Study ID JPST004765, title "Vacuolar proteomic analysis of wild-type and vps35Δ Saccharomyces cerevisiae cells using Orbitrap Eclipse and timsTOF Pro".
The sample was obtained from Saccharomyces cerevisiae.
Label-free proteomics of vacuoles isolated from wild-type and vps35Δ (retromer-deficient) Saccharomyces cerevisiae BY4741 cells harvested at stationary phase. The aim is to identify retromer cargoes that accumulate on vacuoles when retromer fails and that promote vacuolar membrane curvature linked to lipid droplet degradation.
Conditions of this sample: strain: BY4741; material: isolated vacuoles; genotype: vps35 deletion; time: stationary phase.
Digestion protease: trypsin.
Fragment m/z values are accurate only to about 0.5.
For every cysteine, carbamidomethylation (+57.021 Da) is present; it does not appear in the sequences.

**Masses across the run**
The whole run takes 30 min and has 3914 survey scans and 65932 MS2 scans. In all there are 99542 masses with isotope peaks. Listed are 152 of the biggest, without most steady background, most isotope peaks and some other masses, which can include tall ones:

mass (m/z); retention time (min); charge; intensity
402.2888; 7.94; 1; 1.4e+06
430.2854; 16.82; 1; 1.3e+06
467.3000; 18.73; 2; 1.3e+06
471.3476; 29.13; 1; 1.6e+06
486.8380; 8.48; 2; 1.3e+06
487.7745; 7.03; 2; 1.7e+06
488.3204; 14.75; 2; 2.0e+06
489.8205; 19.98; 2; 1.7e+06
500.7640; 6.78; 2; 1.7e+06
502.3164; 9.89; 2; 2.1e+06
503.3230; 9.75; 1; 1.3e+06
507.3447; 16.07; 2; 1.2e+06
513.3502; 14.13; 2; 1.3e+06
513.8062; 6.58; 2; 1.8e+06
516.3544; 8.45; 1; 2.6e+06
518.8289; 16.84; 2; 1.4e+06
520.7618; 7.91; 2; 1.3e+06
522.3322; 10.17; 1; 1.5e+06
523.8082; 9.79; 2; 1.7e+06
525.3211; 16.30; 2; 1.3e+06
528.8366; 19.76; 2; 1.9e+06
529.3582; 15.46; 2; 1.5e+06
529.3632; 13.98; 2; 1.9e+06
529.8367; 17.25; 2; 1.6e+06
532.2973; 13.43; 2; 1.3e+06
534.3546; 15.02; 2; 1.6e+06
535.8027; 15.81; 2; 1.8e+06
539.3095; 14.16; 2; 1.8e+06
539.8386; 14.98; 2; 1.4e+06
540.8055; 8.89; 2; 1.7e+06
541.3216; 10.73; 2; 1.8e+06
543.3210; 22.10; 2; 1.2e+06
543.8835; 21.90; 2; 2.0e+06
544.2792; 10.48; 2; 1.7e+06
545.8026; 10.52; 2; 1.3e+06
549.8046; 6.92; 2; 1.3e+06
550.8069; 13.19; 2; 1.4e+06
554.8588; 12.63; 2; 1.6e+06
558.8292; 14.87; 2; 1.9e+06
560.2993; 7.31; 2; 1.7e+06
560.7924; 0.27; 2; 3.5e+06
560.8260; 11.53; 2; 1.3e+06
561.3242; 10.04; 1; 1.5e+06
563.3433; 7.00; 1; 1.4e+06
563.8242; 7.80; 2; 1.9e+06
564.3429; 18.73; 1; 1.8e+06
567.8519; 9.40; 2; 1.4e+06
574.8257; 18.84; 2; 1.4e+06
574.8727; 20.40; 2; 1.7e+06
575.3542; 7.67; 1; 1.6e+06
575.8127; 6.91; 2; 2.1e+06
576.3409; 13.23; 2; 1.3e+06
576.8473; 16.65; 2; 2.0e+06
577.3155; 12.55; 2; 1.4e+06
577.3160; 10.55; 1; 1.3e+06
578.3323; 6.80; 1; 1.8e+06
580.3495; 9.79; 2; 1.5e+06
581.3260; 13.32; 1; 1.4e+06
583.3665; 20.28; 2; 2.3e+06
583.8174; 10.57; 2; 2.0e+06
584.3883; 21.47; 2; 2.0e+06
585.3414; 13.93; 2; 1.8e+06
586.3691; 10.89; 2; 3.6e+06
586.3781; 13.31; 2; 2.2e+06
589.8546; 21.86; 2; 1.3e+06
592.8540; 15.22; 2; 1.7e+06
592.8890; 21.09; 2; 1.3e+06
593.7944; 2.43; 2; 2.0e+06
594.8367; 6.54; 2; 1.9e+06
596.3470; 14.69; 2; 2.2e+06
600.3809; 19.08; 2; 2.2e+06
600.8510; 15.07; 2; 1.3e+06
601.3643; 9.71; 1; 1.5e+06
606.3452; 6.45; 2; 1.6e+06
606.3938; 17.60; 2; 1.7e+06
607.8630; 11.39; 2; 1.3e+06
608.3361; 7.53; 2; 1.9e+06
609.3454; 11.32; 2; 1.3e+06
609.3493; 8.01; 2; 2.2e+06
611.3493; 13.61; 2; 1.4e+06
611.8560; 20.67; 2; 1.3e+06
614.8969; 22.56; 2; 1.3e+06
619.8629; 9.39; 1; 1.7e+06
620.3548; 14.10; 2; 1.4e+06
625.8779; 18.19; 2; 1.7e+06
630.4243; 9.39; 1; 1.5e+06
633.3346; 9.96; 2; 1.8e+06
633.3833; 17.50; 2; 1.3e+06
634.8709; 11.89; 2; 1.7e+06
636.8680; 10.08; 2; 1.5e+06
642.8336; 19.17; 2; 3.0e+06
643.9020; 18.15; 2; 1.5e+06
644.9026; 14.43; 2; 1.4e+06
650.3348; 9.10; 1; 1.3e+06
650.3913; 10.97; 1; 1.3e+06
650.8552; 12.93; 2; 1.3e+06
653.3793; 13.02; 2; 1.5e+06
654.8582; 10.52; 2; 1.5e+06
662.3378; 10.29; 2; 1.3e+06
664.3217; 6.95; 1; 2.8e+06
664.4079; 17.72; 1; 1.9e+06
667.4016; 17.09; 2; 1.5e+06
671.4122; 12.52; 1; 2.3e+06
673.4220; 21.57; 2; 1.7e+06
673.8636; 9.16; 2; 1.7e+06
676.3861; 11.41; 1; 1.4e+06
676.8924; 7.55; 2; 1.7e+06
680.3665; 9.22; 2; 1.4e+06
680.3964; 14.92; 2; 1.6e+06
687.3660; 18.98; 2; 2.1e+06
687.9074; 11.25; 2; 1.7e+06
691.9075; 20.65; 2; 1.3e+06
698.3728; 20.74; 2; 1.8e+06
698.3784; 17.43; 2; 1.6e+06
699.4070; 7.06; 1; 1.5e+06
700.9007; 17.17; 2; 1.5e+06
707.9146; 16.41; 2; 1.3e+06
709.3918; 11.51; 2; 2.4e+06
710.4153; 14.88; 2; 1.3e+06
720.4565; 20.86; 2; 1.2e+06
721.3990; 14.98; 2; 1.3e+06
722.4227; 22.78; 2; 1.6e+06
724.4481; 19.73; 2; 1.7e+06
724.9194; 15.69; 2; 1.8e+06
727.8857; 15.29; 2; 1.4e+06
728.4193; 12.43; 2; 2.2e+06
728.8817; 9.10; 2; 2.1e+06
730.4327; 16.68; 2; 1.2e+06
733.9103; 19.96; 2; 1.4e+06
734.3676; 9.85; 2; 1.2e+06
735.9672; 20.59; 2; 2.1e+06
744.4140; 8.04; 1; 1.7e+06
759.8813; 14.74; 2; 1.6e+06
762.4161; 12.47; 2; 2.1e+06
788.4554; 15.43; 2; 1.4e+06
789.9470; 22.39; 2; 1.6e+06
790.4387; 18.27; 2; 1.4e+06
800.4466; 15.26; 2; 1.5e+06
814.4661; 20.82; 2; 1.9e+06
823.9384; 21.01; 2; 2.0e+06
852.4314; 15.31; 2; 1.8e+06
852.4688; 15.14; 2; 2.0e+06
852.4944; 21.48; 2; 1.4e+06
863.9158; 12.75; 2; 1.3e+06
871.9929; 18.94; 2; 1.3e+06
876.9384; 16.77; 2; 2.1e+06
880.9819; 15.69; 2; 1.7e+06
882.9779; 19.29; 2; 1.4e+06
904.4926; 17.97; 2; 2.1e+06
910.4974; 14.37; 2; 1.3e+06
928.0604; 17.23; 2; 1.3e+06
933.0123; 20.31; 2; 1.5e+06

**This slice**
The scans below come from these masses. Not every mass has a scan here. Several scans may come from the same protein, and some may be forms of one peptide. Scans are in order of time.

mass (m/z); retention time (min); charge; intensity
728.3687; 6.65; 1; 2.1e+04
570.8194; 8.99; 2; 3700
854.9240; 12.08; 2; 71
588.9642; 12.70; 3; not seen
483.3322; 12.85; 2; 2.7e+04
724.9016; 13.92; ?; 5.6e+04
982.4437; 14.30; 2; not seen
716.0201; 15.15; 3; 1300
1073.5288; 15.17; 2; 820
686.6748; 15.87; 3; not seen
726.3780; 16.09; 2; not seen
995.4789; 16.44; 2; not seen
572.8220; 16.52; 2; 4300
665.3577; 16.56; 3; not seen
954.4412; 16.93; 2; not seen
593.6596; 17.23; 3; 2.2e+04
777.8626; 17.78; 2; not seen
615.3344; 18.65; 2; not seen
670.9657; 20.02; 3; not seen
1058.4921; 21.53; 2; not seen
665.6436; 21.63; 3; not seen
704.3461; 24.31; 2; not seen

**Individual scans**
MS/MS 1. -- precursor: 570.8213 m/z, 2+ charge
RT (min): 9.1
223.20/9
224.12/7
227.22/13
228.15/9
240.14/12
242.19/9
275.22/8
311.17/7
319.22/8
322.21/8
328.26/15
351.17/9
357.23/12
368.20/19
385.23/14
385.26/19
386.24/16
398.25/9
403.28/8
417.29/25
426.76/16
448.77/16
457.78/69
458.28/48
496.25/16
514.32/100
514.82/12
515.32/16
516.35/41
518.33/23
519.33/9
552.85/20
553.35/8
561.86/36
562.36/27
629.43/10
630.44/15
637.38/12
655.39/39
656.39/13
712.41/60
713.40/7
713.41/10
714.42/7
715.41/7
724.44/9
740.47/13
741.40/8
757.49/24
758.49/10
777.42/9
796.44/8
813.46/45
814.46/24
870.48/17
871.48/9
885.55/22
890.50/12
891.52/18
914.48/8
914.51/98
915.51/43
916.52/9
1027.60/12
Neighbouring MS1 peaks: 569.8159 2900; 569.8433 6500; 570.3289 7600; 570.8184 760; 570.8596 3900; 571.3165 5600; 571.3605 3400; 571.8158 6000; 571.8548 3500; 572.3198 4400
Fragment annotation: y_3 at 417.29, y_4 at 518.33, y_5 at 655.39, y_6 at 712.41, y_7 at 813.46, y_8 at 914.51, y_8(2+) at 457.78, y_9 at 1027.60, y_9(2+) at 514.32, b_2 at 227.22, b_3 at 328.26, b_7 at 724.44, y_5-H2O at 637.38, y_7-NH3 at 796.44, b_3-NH3 at 311.17, parent-H2O(2+) at 561.86, y_4 13C at 519.33, y_5 13C at 656.39, y_6 13C at 713.40, y_7 13C at 814.46, y_8 13C at 915.51
Suggested sequence: ILTTGHTIER [very strong]

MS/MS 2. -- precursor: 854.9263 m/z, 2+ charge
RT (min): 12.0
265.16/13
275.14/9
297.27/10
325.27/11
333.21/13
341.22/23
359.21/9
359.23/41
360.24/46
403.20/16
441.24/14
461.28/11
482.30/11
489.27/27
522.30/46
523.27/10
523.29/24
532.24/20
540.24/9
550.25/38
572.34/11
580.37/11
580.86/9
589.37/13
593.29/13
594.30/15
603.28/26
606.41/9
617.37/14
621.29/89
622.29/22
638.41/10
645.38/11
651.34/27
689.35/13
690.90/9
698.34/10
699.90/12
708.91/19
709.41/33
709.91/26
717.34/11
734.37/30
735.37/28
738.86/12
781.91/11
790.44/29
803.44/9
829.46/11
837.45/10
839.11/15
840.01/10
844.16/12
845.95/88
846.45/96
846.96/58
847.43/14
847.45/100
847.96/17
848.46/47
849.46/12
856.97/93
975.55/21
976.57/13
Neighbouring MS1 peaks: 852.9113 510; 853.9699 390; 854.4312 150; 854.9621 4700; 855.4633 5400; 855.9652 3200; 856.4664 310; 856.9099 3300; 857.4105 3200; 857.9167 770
Fragment annotation: y_3 at 359.23, y_4 at 522.30, y_5 at 651.34, y_7 at 847.45, y_8 at 975.55, y_10(2+) at 580.37, y_12(2+) at 708.91, y_13(2+) at 790.44, b_4 at 550.25, b_5 at 621.29, b_6 at 734.37, y_3-H2O at 341.22, y_7-H2O at 829.46, b_2-H2O at 275.14, b_3-H2O at 403.20, b_4-H2O at 532.24, b_5-H2O at 603.28, b_6-NH3 at 717.34, a_2 at 265.16, a_5 at 593.29, parent-H2O(2+) at 845.95, y_4 13C at 523.27, b_5 13C at 622.29, y_8 13C at 976.57
Suggested sequence: EYQEAIKPVEYPDK [very strong]

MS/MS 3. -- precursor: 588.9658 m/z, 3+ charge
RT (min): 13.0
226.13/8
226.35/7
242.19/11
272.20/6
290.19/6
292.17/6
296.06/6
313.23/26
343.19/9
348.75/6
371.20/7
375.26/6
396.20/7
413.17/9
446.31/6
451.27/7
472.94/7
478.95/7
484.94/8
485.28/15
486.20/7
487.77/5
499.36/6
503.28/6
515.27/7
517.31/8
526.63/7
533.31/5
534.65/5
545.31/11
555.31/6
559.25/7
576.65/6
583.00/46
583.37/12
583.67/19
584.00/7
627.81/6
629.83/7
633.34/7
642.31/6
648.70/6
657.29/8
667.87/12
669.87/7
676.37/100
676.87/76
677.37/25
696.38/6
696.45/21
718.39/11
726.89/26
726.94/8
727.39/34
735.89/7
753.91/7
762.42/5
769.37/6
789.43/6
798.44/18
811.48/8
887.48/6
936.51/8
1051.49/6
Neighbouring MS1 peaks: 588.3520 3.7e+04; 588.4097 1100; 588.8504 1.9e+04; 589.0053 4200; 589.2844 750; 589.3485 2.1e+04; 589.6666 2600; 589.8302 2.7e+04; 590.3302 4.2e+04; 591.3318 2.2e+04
Fragment annotation: y_5 at 676.37, y_11(2+) at 667.87, y_12(2+) at 718.39, b_9(2+) at 487.77, b_10(2+) at 545.31, b_4-H2O at 413.17, parent-H2O(3+) at 583.00
Suggested sequence: ESITIPADFDYTHKK [strong]

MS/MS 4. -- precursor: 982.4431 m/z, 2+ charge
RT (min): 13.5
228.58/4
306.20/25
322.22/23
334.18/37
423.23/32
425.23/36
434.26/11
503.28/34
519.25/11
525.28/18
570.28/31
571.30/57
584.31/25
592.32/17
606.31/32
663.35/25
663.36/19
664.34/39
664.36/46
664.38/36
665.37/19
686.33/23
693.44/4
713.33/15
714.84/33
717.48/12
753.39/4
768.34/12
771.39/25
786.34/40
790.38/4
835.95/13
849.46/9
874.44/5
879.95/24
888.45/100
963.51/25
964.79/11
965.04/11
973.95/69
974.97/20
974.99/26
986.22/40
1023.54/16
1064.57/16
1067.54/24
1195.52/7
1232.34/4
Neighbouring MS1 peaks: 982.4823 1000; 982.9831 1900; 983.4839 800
Fragment annotation: y_2 at 306.20, y_3 at 434.26, y_5 at 592.32, y_6 at 663.35, y_8 at 849.46, y_9 at 963.51, y_10 at 1064.57, y_14(2+) at 771.39, y_16(2+) at 888.45, b_4 at 423.23, b_5 at 570.28, b_7 at 786.34, y_4-H2O at 503.28, b_3-H2O at 334.18, b_7-H2O at 768.34
Suggested sequence: STYAFESNTNSVAASQMR [very strong]

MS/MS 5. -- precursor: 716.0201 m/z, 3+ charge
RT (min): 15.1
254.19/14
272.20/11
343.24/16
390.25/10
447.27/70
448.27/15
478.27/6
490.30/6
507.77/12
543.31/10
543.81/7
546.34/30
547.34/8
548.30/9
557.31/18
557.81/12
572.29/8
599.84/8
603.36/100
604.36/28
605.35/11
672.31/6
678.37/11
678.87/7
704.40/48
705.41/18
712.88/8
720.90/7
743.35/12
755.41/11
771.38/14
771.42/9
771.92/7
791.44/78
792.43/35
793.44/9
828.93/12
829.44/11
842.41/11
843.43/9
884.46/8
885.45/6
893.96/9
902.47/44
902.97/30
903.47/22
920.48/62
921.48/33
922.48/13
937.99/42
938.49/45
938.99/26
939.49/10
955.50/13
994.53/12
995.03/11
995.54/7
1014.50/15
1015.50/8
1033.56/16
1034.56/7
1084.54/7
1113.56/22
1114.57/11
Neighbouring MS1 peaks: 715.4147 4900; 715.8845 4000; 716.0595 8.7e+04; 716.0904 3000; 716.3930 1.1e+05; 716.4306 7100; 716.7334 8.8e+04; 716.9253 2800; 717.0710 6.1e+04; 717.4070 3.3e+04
Fragment annotation: y_3 at 390.25, y_4 at 447.27, y_5 at 546.34, y_6 at 603.36, y_7 at 704.40, y_8 at 791.44, y_9 at 920.48, y_10 at 1033.56, y_14(2+) at 720.90, y_15(2+) at 771.38, y_16(2+) at 828.93, y_17(2+) at 902.47, y_18(2+) at 937.99, y_19(2+) at 994.53, b_3 at 272.20, b_4 at 343.24, b_5 at 490.30, b_10 at 1014.50, b_10(2+) at 507.77, b_11 at 1113.56, b_11(2+) at 557.31, b_3-H2O at 254.19, b_11-H2O(2+) at 548.30, b_13(2+) or a_7 at 678.37, y_4 13C at 448.27, y_5 13C at 547.34, y_6 13C at 604.36, y_7 13C at 705.41, y_8 13C at 792.43, y_9 13C at 921.48, b_10 13C at 1015.50, y_10 13C at 1034.56, b_11 13C at 1114.57
Suggested sequence: GTIAFDTHGNVIESTGVGSQR [very strong]

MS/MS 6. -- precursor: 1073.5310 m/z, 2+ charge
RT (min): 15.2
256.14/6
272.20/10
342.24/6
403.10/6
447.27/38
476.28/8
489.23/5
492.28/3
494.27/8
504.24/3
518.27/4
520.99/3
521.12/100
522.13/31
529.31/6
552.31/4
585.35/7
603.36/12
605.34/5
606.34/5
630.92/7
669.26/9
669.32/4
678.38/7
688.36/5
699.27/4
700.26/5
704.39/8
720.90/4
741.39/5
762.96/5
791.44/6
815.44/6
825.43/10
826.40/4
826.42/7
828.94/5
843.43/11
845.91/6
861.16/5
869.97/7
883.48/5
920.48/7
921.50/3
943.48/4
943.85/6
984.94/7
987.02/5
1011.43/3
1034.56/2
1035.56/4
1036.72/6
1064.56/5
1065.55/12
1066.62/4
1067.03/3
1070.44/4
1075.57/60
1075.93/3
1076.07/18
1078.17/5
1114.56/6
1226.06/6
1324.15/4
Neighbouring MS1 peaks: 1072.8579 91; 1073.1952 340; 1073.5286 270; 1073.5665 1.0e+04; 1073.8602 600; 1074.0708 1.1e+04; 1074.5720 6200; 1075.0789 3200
Same neutral mass as scan 5, in a different charge state and at about the same time. Shared peaks include that scan's b_3, y_4, y_6, y_7, y_8, y_9, y_14(2+) and y_16(2+).
Fragment annotation: y_4 at 447.27, y_6 at 603.36, y_7 at 704.39, y_8 at 791.44, y_9 at 920.48, y_14(2+) at 720.90, y_16(2+) at 828.94, b_3 at 272.20, b_6 at 605.34, b_8 at 843.43, y_5-NH3 at 529.31, y_6-H2O at 585.35, y_11-H2O at 1114.56, b_7-H2O at 688.36, b_8-H2O at 825.43, b_13-H2O(2+) at 669.26, a_7 at 678.38, a_8 at 815.44, parent-H2O(2+) at 1064.56, y_9 13C at 921.50
Suggested sequence: GTIAFDTHGNVIESTGVGSQR [very strong]

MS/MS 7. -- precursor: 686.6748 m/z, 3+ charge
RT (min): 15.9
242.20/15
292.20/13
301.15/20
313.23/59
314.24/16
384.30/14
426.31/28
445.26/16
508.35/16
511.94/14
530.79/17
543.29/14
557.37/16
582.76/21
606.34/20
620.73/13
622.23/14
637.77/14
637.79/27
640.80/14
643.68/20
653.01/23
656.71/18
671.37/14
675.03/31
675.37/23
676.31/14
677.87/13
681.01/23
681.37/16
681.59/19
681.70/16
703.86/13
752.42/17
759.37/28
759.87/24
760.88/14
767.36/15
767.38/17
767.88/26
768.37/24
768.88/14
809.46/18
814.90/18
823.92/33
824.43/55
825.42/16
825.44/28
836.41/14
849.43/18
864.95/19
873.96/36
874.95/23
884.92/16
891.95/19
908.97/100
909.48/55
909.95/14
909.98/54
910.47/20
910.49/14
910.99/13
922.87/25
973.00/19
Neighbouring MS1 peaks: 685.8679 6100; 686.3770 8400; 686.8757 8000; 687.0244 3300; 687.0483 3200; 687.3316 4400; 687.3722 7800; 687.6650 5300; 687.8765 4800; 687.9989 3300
Fragment annotation: y_4 at 508.35, y_6 at 752.42, y_9(2+) at 530.79, y_14(2+) at 823.92, y_16(2+) at 908.97, y_17(2+) at 973.00, b_2 at 242.20, b_3 at 313.23, b_7 at 768.37, b_15(2+) at 849.43, parent-H2O(3+) at 681.01
Suggested sequence: LQAVIQDTENGHDEFTLK [very strong]

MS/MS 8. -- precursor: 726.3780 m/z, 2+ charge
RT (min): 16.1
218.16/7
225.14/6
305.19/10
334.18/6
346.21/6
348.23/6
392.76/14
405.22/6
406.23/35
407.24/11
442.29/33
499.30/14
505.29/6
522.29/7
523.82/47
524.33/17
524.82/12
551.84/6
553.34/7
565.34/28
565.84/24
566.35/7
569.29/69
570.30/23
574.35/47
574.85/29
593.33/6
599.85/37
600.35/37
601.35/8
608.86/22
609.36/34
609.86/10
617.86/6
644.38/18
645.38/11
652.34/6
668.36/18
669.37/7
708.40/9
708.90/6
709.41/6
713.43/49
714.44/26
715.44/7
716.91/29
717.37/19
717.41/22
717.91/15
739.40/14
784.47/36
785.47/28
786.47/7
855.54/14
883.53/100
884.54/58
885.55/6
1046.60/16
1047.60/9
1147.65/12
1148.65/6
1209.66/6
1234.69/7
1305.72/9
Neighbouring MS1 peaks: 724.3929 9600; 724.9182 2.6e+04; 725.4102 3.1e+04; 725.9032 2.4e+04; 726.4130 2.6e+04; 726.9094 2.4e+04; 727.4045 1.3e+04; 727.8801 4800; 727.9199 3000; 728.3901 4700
Fragment annotation: y_2 at 218.16, y_3 at 305.19, y_4 at 406.23, y_5 at 569.29, y_6 at 668.36, y_7 at 739.40, b_4 at 499.30, b_5 at 600.35, b_6 at 713.43, b_7 at 784.47, b_7(2+) at 392.76, b_8 at 883.53, b_8(2+) at 442.29, b_9 at 1046.60, b_9(2+) at 523.82, b_10 at 1147.65, b_10(2+) at 574.35, b_11 at 1234.69, b_11(2+) at 617.86, b_12 at 1305.72, a_8 at 855.54, parent-H2O(2+) at 717.41, y_4 13C at 407.24, y_5 13C at 570.30, b_5 13C at 601.35, y_6 13C at 669.37, b_6 13C at 714.44, b_8 13C at 884.54, b_9 13C at 1047.60, b_10 13C at 1148.65
Suggested sequence: RNDITLAVYTSAQ [very strong]

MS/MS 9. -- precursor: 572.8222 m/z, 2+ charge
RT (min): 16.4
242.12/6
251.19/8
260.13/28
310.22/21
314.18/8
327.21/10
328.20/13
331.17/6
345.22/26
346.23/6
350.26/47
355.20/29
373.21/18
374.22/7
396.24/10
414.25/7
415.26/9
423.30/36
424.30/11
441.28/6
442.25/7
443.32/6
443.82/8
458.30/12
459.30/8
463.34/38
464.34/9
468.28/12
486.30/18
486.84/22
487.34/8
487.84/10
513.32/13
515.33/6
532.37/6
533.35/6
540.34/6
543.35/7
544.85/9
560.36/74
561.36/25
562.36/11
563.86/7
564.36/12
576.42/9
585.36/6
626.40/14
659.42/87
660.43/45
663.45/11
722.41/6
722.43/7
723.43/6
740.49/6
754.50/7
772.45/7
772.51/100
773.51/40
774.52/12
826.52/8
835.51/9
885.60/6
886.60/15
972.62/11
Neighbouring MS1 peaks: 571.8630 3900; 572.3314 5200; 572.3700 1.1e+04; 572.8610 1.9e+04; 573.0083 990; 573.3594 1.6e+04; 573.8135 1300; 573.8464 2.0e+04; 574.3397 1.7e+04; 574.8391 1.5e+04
Fragment annotation: y_2 at 310.22, y_3 at 423.30, y_4 at 560.36, y_5 at 659.42, y_6 at 772.51, y_7 at 885.60, y_8 at 972.62, y_8(2+) at 486.84, b_3 at 260.13, b_4 at 373.21, b_5 at 486.30, b_6 at 585.36, b_7 at 722.43, b_8 at 835.51, y_4-NH3 at 543.35, y_6-H2O at 754.50, b_3-H2O at 242.12, b_4-H2O at 355.20, b_5-H2O at 468.28, a_4 at 345.22, a_5 at 458.30, parent-H2O(2+) at 563.86, b_4 13C at 374.22, y_3 13C at 424.30, y_4 13C at 561.36, y_5 13C at 660.43, y_6 13C at 773.51
Suggested sequence: GDSLLVHLYK [very strong]

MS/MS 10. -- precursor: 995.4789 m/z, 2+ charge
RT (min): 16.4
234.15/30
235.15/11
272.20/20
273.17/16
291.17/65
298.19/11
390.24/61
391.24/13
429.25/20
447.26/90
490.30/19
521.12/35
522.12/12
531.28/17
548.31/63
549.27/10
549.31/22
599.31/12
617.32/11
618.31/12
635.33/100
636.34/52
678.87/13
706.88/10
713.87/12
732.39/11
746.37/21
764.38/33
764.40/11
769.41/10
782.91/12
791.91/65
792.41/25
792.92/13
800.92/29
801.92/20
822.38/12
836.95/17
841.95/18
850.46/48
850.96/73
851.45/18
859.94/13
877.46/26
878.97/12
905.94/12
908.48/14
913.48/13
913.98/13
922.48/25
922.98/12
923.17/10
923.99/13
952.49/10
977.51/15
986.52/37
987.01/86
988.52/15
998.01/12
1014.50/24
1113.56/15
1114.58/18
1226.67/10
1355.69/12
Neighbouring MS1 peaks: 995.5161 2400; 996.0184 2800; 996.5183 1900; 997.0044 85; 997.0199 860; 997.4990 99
Against scan 5, this peptide measures about 156.10 Da lighter. Recurring here: scan 5's b_3, b_5, b_10 and b_11. Shifted by that mass: scan 5's y_3 to 234.15 (y_2 here), y_4 to 291.17 (y_3 here), y_5 to 390.24 (y_4 here), y_6 to 447.26 (y_5 here), y_7 to 548.31 (y_6 here).
Fragment annotation: y_2 at 234.15, y_3 at 291.17, y_4 at 390.24, y_5 at 447.26, y_6 at 548.31, y_7 at 635.33, y_8 at 764.38, y_9 at 877.46, y_17(2+) at 859.94, b_3 at 272.20, b_5 at 490.30, b_10 at 1014.50, b_11 at 1113.56, b_12 at 1226.67, b_13 at 1355.69, b_16(2+) at 800.92, b_17(2+) at 850.46, b_18(2+) at 878.97, b_19(2+) at 922.48, y_5-H2O at 429.25, y_6-NH3 at 531.28, y_7-H2O at 617.32, y_7-NH3 at 618.31, y_8-H2O at 746.37, parent-H2O(2+) at 986.52, y_4 13C at 391.24, y_6 13C at 549.27, y_7 13C at 636.34
Suggested sequence: GTIAFDTHGNVIESTGVGSQ [very strong]

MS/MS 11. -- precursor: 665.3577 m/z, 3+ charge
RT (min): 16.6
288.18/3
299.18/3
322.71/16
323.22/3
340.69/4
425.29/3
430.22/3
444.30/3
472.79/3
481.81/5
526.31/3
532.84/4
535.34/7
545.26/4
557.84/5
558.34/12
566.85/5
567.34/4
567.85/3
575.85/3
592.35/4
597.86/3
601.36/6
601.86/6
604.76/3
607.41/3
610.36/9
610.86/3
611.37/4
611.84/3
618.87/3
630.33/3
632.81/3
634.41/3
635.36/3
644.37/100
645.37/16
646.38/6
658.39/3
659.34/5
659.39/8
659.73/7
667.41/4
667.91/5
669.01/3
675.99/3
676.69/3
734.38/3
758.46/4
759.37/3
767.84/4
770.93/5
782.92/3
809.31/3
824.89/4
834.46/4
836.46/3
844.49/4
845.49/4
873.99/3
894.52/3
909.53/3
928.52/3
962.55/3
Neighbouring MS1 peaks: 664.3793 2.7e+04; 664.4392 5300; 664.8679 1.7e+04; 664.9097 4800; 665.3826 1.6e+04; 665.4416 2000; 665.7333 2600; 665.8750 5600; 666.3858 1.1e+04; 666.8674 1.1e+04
Fragment annotation: y_6 at 644.37, y_6(2+) at 322.71, y_8 at 844.49, b_5 at 535.34, b_6 at 634.41, b_10 at 962.55, b_13-H2O(2+) at 610.36, parent-H2O(3+) at 659.39, y_6 13C at 645.37
Suggested sequence: LAHNVVLTGGTSSIPGLSDR [strong]

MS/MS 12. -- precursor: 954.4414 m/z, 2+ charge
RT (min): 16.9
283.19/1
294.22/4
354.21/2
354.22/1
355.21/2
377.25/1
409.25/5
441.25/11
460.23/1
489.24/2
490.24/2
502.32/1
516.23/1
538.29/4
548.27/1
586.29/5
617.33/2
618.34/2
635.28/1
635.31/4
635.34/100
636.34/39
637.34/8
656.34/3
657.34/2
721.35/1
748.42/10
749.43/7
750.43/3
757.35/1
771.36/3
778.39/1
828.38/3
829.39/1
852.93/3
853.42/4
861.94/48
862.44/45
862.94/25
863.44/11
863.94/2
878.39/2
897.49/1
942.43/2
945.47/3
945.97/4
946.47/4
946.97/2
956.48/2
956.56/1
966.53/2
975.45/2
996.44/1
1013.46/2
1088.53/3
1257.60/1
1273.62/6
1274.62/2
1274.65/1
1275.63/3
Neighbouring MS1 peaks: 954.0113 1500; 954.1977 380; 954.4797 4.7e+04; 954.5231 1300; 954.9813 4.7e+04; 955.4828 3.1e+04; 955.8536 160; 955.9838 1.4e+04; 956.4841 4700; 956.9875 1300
Fragment annotation: y_2 at 294.22, y_3 at 409.25, y_4 at 538.29, y_5 at 635.34, y_6 at 748.42, y_8 at 966.53, y_16(2+) at 861.94, b_5 at 441.25, b_7 at 656.34, b_8 at 771.36, b_9 at 828.38, b_10 at 942.43, b_11 at 1013.46, b_13 at 1273.62, y_16-H2O(2+) at 852.93, parent-H2O(2+) at 945.47, y_5 13C at 636.34, b_7 13C at 657.34, b_9 13C at 829.39, b_13 13C at 1274.62
Suggested sequence: GQPASSQDGNAFIPEDFK [very strong]

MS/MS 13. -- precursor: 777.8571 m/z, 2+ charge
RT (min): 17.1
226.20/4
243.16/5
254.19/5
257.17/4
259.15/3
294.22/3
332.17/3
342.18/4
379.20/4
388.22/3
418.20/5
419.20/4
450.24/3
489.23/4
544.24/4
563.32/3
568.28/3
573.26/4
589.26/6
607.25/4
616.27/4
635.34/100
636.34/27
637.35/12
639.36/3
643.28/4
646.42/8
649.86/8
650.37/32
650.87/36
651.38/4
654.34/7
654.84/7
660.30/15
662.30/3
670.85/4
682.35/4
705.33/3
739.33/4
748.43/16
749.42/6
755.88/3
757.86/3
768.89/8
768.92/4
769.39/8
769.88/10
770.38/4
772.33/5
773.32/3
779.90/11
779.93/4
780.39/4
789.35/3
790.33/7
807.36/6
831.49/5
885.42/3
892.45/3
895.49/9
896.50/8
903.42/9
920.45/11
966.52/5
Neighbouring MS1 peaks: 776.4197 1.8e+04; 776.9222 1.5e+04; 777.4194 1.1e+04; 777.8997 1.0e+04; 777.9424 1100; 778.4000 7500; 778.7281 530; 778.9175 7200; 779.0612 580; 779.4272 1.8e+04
Compared with scan 12, the neutral mass is about 353.17 Da lighter. Recurring here: scan 12's y_2, y_5, y_6 and y_8. Shifted by that mass: scan 12's b_8 to 418.20 (b_4 here), b_10 to 589.26 (b_6 here), b_11 to 660.30 (b_7 here), b_13 to 920.45 (b_9 here).
Fragment annotation: y_2 at 294.22, y_5 at 635.34, y_6 at 748.43, y_7 at 895.49, y_8 at 966.52, b_4 at 418.20, b_6 at 589.26, b_7 at 660.30, b_8 at 807.36, b_9 at 920.45, b_7-NH3 at 643.28, b_8-H2O at 789.35, b_8-NH3 at 790.33, b_9-NH3 at 903.42, a_9 at 892.45, parent-H2O(2+) at 768.89, y_5 13C at 636.34, y_6 13C at 749.42
Suggested sequence: SSQDGNAFIPEDFK [strong]

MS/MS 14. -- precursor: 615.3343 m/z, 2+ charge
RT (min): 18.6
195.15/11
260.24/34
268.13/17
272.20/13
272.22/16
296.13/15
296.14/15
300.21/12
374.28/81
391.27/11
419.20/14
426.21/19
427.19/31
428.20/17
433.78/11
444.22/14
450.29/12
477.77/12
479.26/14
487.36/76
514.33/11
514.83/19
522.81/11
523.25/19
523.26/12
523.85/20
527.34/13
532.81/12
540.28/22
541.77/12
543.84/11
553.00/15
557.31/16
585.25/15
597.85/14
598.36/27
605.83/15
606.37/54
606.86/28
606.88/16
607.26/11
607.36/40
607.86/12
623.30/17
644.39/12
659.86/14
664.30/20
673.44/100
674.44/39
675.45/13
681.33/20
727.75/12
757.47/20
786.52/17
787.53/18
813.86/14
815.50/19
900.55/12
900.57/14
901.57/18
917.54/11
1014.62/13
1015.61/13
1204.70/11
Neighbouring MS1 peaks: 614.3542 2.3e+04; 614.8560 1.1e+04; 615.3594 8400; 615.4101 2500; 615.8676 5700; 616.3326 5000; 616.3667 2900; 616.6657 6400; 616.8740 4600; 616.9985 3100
Fragment annotation: y_2 at 260.24, y_3 at 374.28, y_4 at 487.36, y_5 at 673.44, y_6 at 786.52, y_7 at 900.57, y_8 at 1014.62, b_4 at 444.22, b_5 at 557.31, b_4-H2O at 426.21, b_4-NH3 at 427.19, b_5-NH3 at 540.28, parent-H2O(2+) at 606.37, y_5 13C at 674.44
Suggested sequence: NTNNLWINLK [very strong]

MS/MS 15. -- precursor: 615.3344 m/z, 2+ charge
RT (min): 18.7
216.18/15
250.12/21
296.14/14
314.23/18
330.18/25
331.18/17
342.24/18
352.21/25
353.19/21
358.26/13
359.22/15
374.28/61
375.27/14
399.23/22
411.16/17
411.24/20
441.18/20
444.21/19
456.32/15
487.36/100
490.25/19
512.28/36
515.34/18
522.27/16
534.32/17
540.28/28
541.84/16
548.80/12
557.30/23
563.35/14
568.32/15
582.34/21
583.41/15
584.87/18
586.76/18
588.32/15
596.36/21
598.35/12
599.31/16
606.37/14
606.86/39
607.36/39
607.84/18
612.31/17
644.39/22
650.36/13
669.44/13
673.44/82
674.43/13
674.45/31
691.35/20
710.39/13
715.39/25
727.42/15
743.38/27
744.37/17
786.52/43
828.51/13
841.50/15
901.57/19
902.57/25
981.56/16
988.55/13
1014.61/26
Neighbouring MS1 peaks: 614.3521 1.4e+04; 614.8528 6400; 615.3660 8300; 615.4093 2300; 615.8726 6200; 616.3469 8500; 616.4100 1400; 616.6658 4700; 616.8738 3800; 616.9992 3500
Same precursor as scan 14 and at about the same time. Shared peaks include that scan's b_4, b_5, y_3, y_4, y_5, y_6 and y_8.
Fragment annotation: y_3 at 374.28, y_4 at 487.36, y_5 at 673.44, y_6 at 786.52, y_8 at 1014.61, b_2 at 216.18, b_3 at 330.18, b_4 at 444.21, b_5 at 557.30, b_6 at 743.38, b_5-NH3 at 540.28, parent-H2O(2+) at 606.37, y_3 13C at 375.27, y_5 13C at 674.43
Suggested sequence: NTNNLWINLK [very strong]

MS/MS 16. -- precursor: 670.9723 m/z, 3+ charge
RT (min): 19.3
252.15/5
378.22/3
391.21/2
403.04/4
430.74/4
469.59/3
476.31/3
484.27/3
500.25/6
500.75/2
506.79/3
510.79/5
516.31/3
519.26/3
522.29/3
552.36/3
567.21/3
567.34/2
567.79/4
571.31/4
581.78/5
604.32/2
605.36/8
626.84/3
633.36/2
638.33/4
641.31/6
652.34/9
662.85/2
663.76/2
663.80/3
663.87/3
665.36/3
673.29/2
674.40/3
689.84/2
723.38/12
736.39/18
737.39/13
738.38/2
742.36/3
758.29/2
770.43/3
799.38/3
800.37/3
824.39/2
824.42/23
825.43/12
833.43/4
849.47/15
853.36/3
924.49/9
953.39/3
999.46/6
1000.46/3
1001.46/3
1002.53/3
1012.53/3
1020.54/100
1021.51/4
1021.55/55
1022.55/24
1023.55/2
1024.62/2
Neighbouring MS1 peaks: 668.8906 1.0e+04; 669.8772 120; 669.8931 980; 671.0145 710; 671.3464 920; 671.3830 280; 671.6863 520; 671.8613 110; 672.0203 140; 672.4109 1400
Fragment annotation: y_4 at 476.31, y_5 at 605.36, y_6 at 736.39, y_7 at 849.47, y_8 at 1012.53, y_8(2+) at 506.79, y_9(2+) at 571.31, b_2 at 252.15, b_5 at 641.31, b_6 at 742.36, b_7 at 799.38, b_9 at 999.46, b_9(2+) at 500.25, b_10(2+) at 581.78, b_11(2+) at 638.33, b_9 13C at 1000.46
Suggested sequence: NHM[Oxidation]IETGAEYIMELTDK [very strong]

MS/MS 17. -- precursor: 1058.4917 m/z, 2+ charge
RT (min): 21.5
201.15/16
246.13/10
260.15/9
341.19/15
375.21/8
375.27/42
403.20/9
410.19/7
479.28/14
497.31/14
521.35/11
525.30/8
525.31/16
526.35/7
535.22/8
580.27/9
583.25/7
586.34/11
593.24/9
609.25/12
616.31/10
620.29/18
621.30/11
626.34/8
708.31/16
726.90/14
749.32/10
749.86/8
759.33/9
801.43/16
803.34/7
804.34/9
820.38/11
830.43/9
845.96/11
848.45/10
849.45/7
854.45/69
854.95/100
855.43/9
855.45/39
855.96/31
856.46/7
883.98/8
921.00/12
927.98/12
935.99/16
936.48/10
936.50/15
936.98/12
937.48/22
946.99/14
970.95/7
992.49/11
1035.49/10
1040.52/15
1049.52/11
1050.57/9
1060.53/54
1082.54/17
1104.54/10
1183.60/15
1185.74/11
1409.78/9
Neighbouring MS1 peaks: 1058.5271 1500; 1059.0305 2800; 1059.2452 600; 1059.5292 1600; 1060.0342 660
Fragment annotation: y_3 at 375.27, y_7 at 848.45, y_9 at 1082.54, y_10 at 1183.60, y_16(2+) at 854.45, y_17(2+) at 935.99, b_2 at 246.13, b_6 at 620.29, b_7 at 749.32, b_8 at 820.38, y_7-H2O at 830.43, y_10-H2O(2+) at 583.25, b_8-NH3 at 803.34, b_11-NH3 at 1104.54, a_5 at 535.22, parent-H2O(2+) at 1049.52
Suggested sequence: MNYPGGEALTSFNDMIVEK [very strong]

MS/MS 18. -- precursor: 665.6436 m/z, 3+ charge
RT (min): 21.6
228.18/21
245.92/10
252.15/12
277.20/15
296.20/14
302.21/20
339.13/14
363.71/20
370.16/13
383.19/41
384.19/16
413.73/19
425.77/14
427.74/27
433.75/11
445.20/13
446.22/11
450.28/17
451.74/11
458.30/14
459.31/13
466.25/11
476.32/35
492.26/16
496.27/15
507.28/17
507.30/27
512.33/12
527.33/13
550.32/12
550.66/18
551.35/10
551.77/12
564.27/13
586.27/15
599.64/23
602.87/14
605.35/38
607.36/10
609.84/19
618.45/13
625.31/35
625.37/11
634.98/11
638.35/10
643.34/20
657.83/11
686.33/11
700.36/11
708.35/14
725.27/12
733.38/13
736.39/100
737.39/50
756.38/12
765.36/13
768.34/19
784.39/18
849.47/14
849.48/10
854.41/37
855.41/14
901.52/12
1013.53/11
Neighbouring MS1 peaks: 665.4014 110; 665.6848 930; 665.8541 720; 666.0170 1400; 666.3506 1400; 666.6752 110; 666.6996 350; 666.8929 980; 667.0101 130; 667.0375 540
Relative to scan 16, the neutral mass is about 15.99 Da lighter. Shared peaks include that scan's b_2, y_4, y_5, y_6 and y_7. Shifted by that mass, divided by the ion's charge: scan 16's b_5 to 625.31, b_9(2+) to 492.26.
Fragment annotation: y_4 at 476.32, y_5 at 605.35, y_6 at 736.39, y_7 at 849.47, b_2 at 252.15, b_3 at 383.19, b_4 at 496.27, b_5 at 625.31, b_6(2+) at 363.71, b_8 at 854.41, b_8(2+) at 427.74, b_9(2+) at 492.26, y_4-H2O at 458.30, b_6-H2O at 708.35, b_7-H2O at 765.36, y_6 13C at 737.39, b_8 13C at 855.41
Suggested sequence: NHMIETGAEYIMELTDK [very strong]

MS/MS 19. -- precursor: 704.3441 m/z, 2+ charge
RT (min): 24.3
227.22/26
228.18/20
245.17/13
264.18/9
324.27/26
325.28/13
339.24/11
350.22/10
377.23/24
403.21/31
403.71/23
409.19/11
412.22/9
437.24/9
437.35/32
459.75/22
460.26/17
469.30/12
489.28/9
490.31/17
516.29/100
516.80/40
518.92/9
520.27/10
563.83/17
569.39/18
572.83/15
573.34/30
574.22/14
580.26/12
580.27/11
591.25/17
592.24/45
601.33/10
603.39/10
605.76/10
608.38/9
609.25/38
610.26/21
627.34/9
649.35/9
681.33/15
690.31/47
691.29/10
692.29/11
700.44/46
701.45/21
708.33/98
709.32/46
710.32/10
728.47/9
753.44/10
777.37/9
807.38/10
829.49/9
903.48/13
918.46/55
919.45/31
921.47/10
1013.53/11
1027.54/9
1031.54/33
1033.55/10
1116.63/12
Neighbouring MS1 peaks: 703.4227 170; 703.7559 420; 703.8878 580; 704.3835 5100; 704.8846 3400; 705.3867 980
Fragment annotation: y_3 at 377.23, y_4 at 490.31, y_5 at 603.39, y_6 at 700.44, y_10 at 1116.63, b_5 at 609.25, b_6 at 708.33, b_8 at 918.46, b_9 at 1031.54, b_5-H2O at 591.25, b_5-NH3 at 592.24, b_6-H2O at 690.31, b_9-H2O at 1013.53, a_7 at 777.37, y_2 or a_2 at 264.18, y_6 13C at 701.45, b_6 13C at 709.32, b_8 13C at 919.45
Suggested sequence: QYDSDVPLLLMN [very strong]

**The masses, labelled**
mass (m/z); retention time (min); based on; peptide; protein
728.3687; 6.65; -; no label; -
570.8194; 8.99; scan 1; ILTTGHTIER; ARP4
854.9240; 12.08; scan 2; EYQEAIKPVEYPDK; SLG1
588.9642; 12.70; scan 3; ESITIPADFDYTHKK; MEF1
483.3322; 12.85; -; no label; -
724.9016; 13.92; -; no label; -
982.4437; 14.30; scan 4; STYAFESNTNSVAASQMR; UGP1
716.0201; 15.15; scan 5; GTIAFDTHGNVIESTGVGSQR; EGO2
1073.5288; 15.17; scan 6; GTIAFDTHGNVIESTGVGSQR; EGO2
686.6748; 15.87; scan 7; LQAVIQDTENGHDEFTLK; MEF1
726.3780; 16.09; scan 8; RNDITLAVYTSAQ; EGO2
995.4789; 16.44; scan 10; GTIAFDTHGNVIESTGVGSQ; EGO2
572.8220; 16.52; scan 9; GDSLLVHLYK; EGO2
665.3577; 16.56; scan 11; LAHNVVLTGGTSSIPGLSDR; ARP4
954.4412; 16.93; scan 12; GQPASSQDGNAFIPEDFK; BXI1
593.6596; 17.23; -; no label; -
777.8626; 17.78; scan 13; SSQDGNAFIPEDFK; BXI1
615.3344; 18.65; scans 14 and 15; NTNNLWINLK; UGP1
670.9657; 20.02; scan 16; NHM[Oxidation]IETGAEYIMELTDK; UGP1
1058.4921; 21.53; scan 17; MNYPGGEALTSFNDMIVEK; ALG12
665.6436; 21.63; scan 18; NHMIETGAEYIMELTDK; UGP1
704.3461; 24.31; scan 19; QYDSDVPLLLMN; UGP1

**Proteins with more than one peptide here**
- Scans 1 and 11: 2 peptides of Actin-related protein 4 (ARP4, P80428). These scans cover residues 404-423 and 439-448 of its 489 residues.
- Scans 3 and 7: 2 peptides of Elongation factor G, mitochondrial (MEF1, P25039). These scans cover residues 547-561 and 690-707 of its 761 residues.
- Scans 4, 14, 15, 16, 18 and 19: 4 peptides of UTP--glucose-1-phosphate uridylyltransferase (UGP1, P32861). These scans cover residues 11-28, 148-159, 258-274 and 317-326 of its 499 residues.
- Scans 5, 6, 8, 9 and 10: 4 peptides of Protein EGO2 (EGO2, Q3E830). These scans cover residues 11-31 and 53-75 of its 75 residues.
- Scans 12 and 13: 2 peptides of Bax inhibitor 1 (BXI1, P48558). These scans cover residues 17-34 of its 297 residues.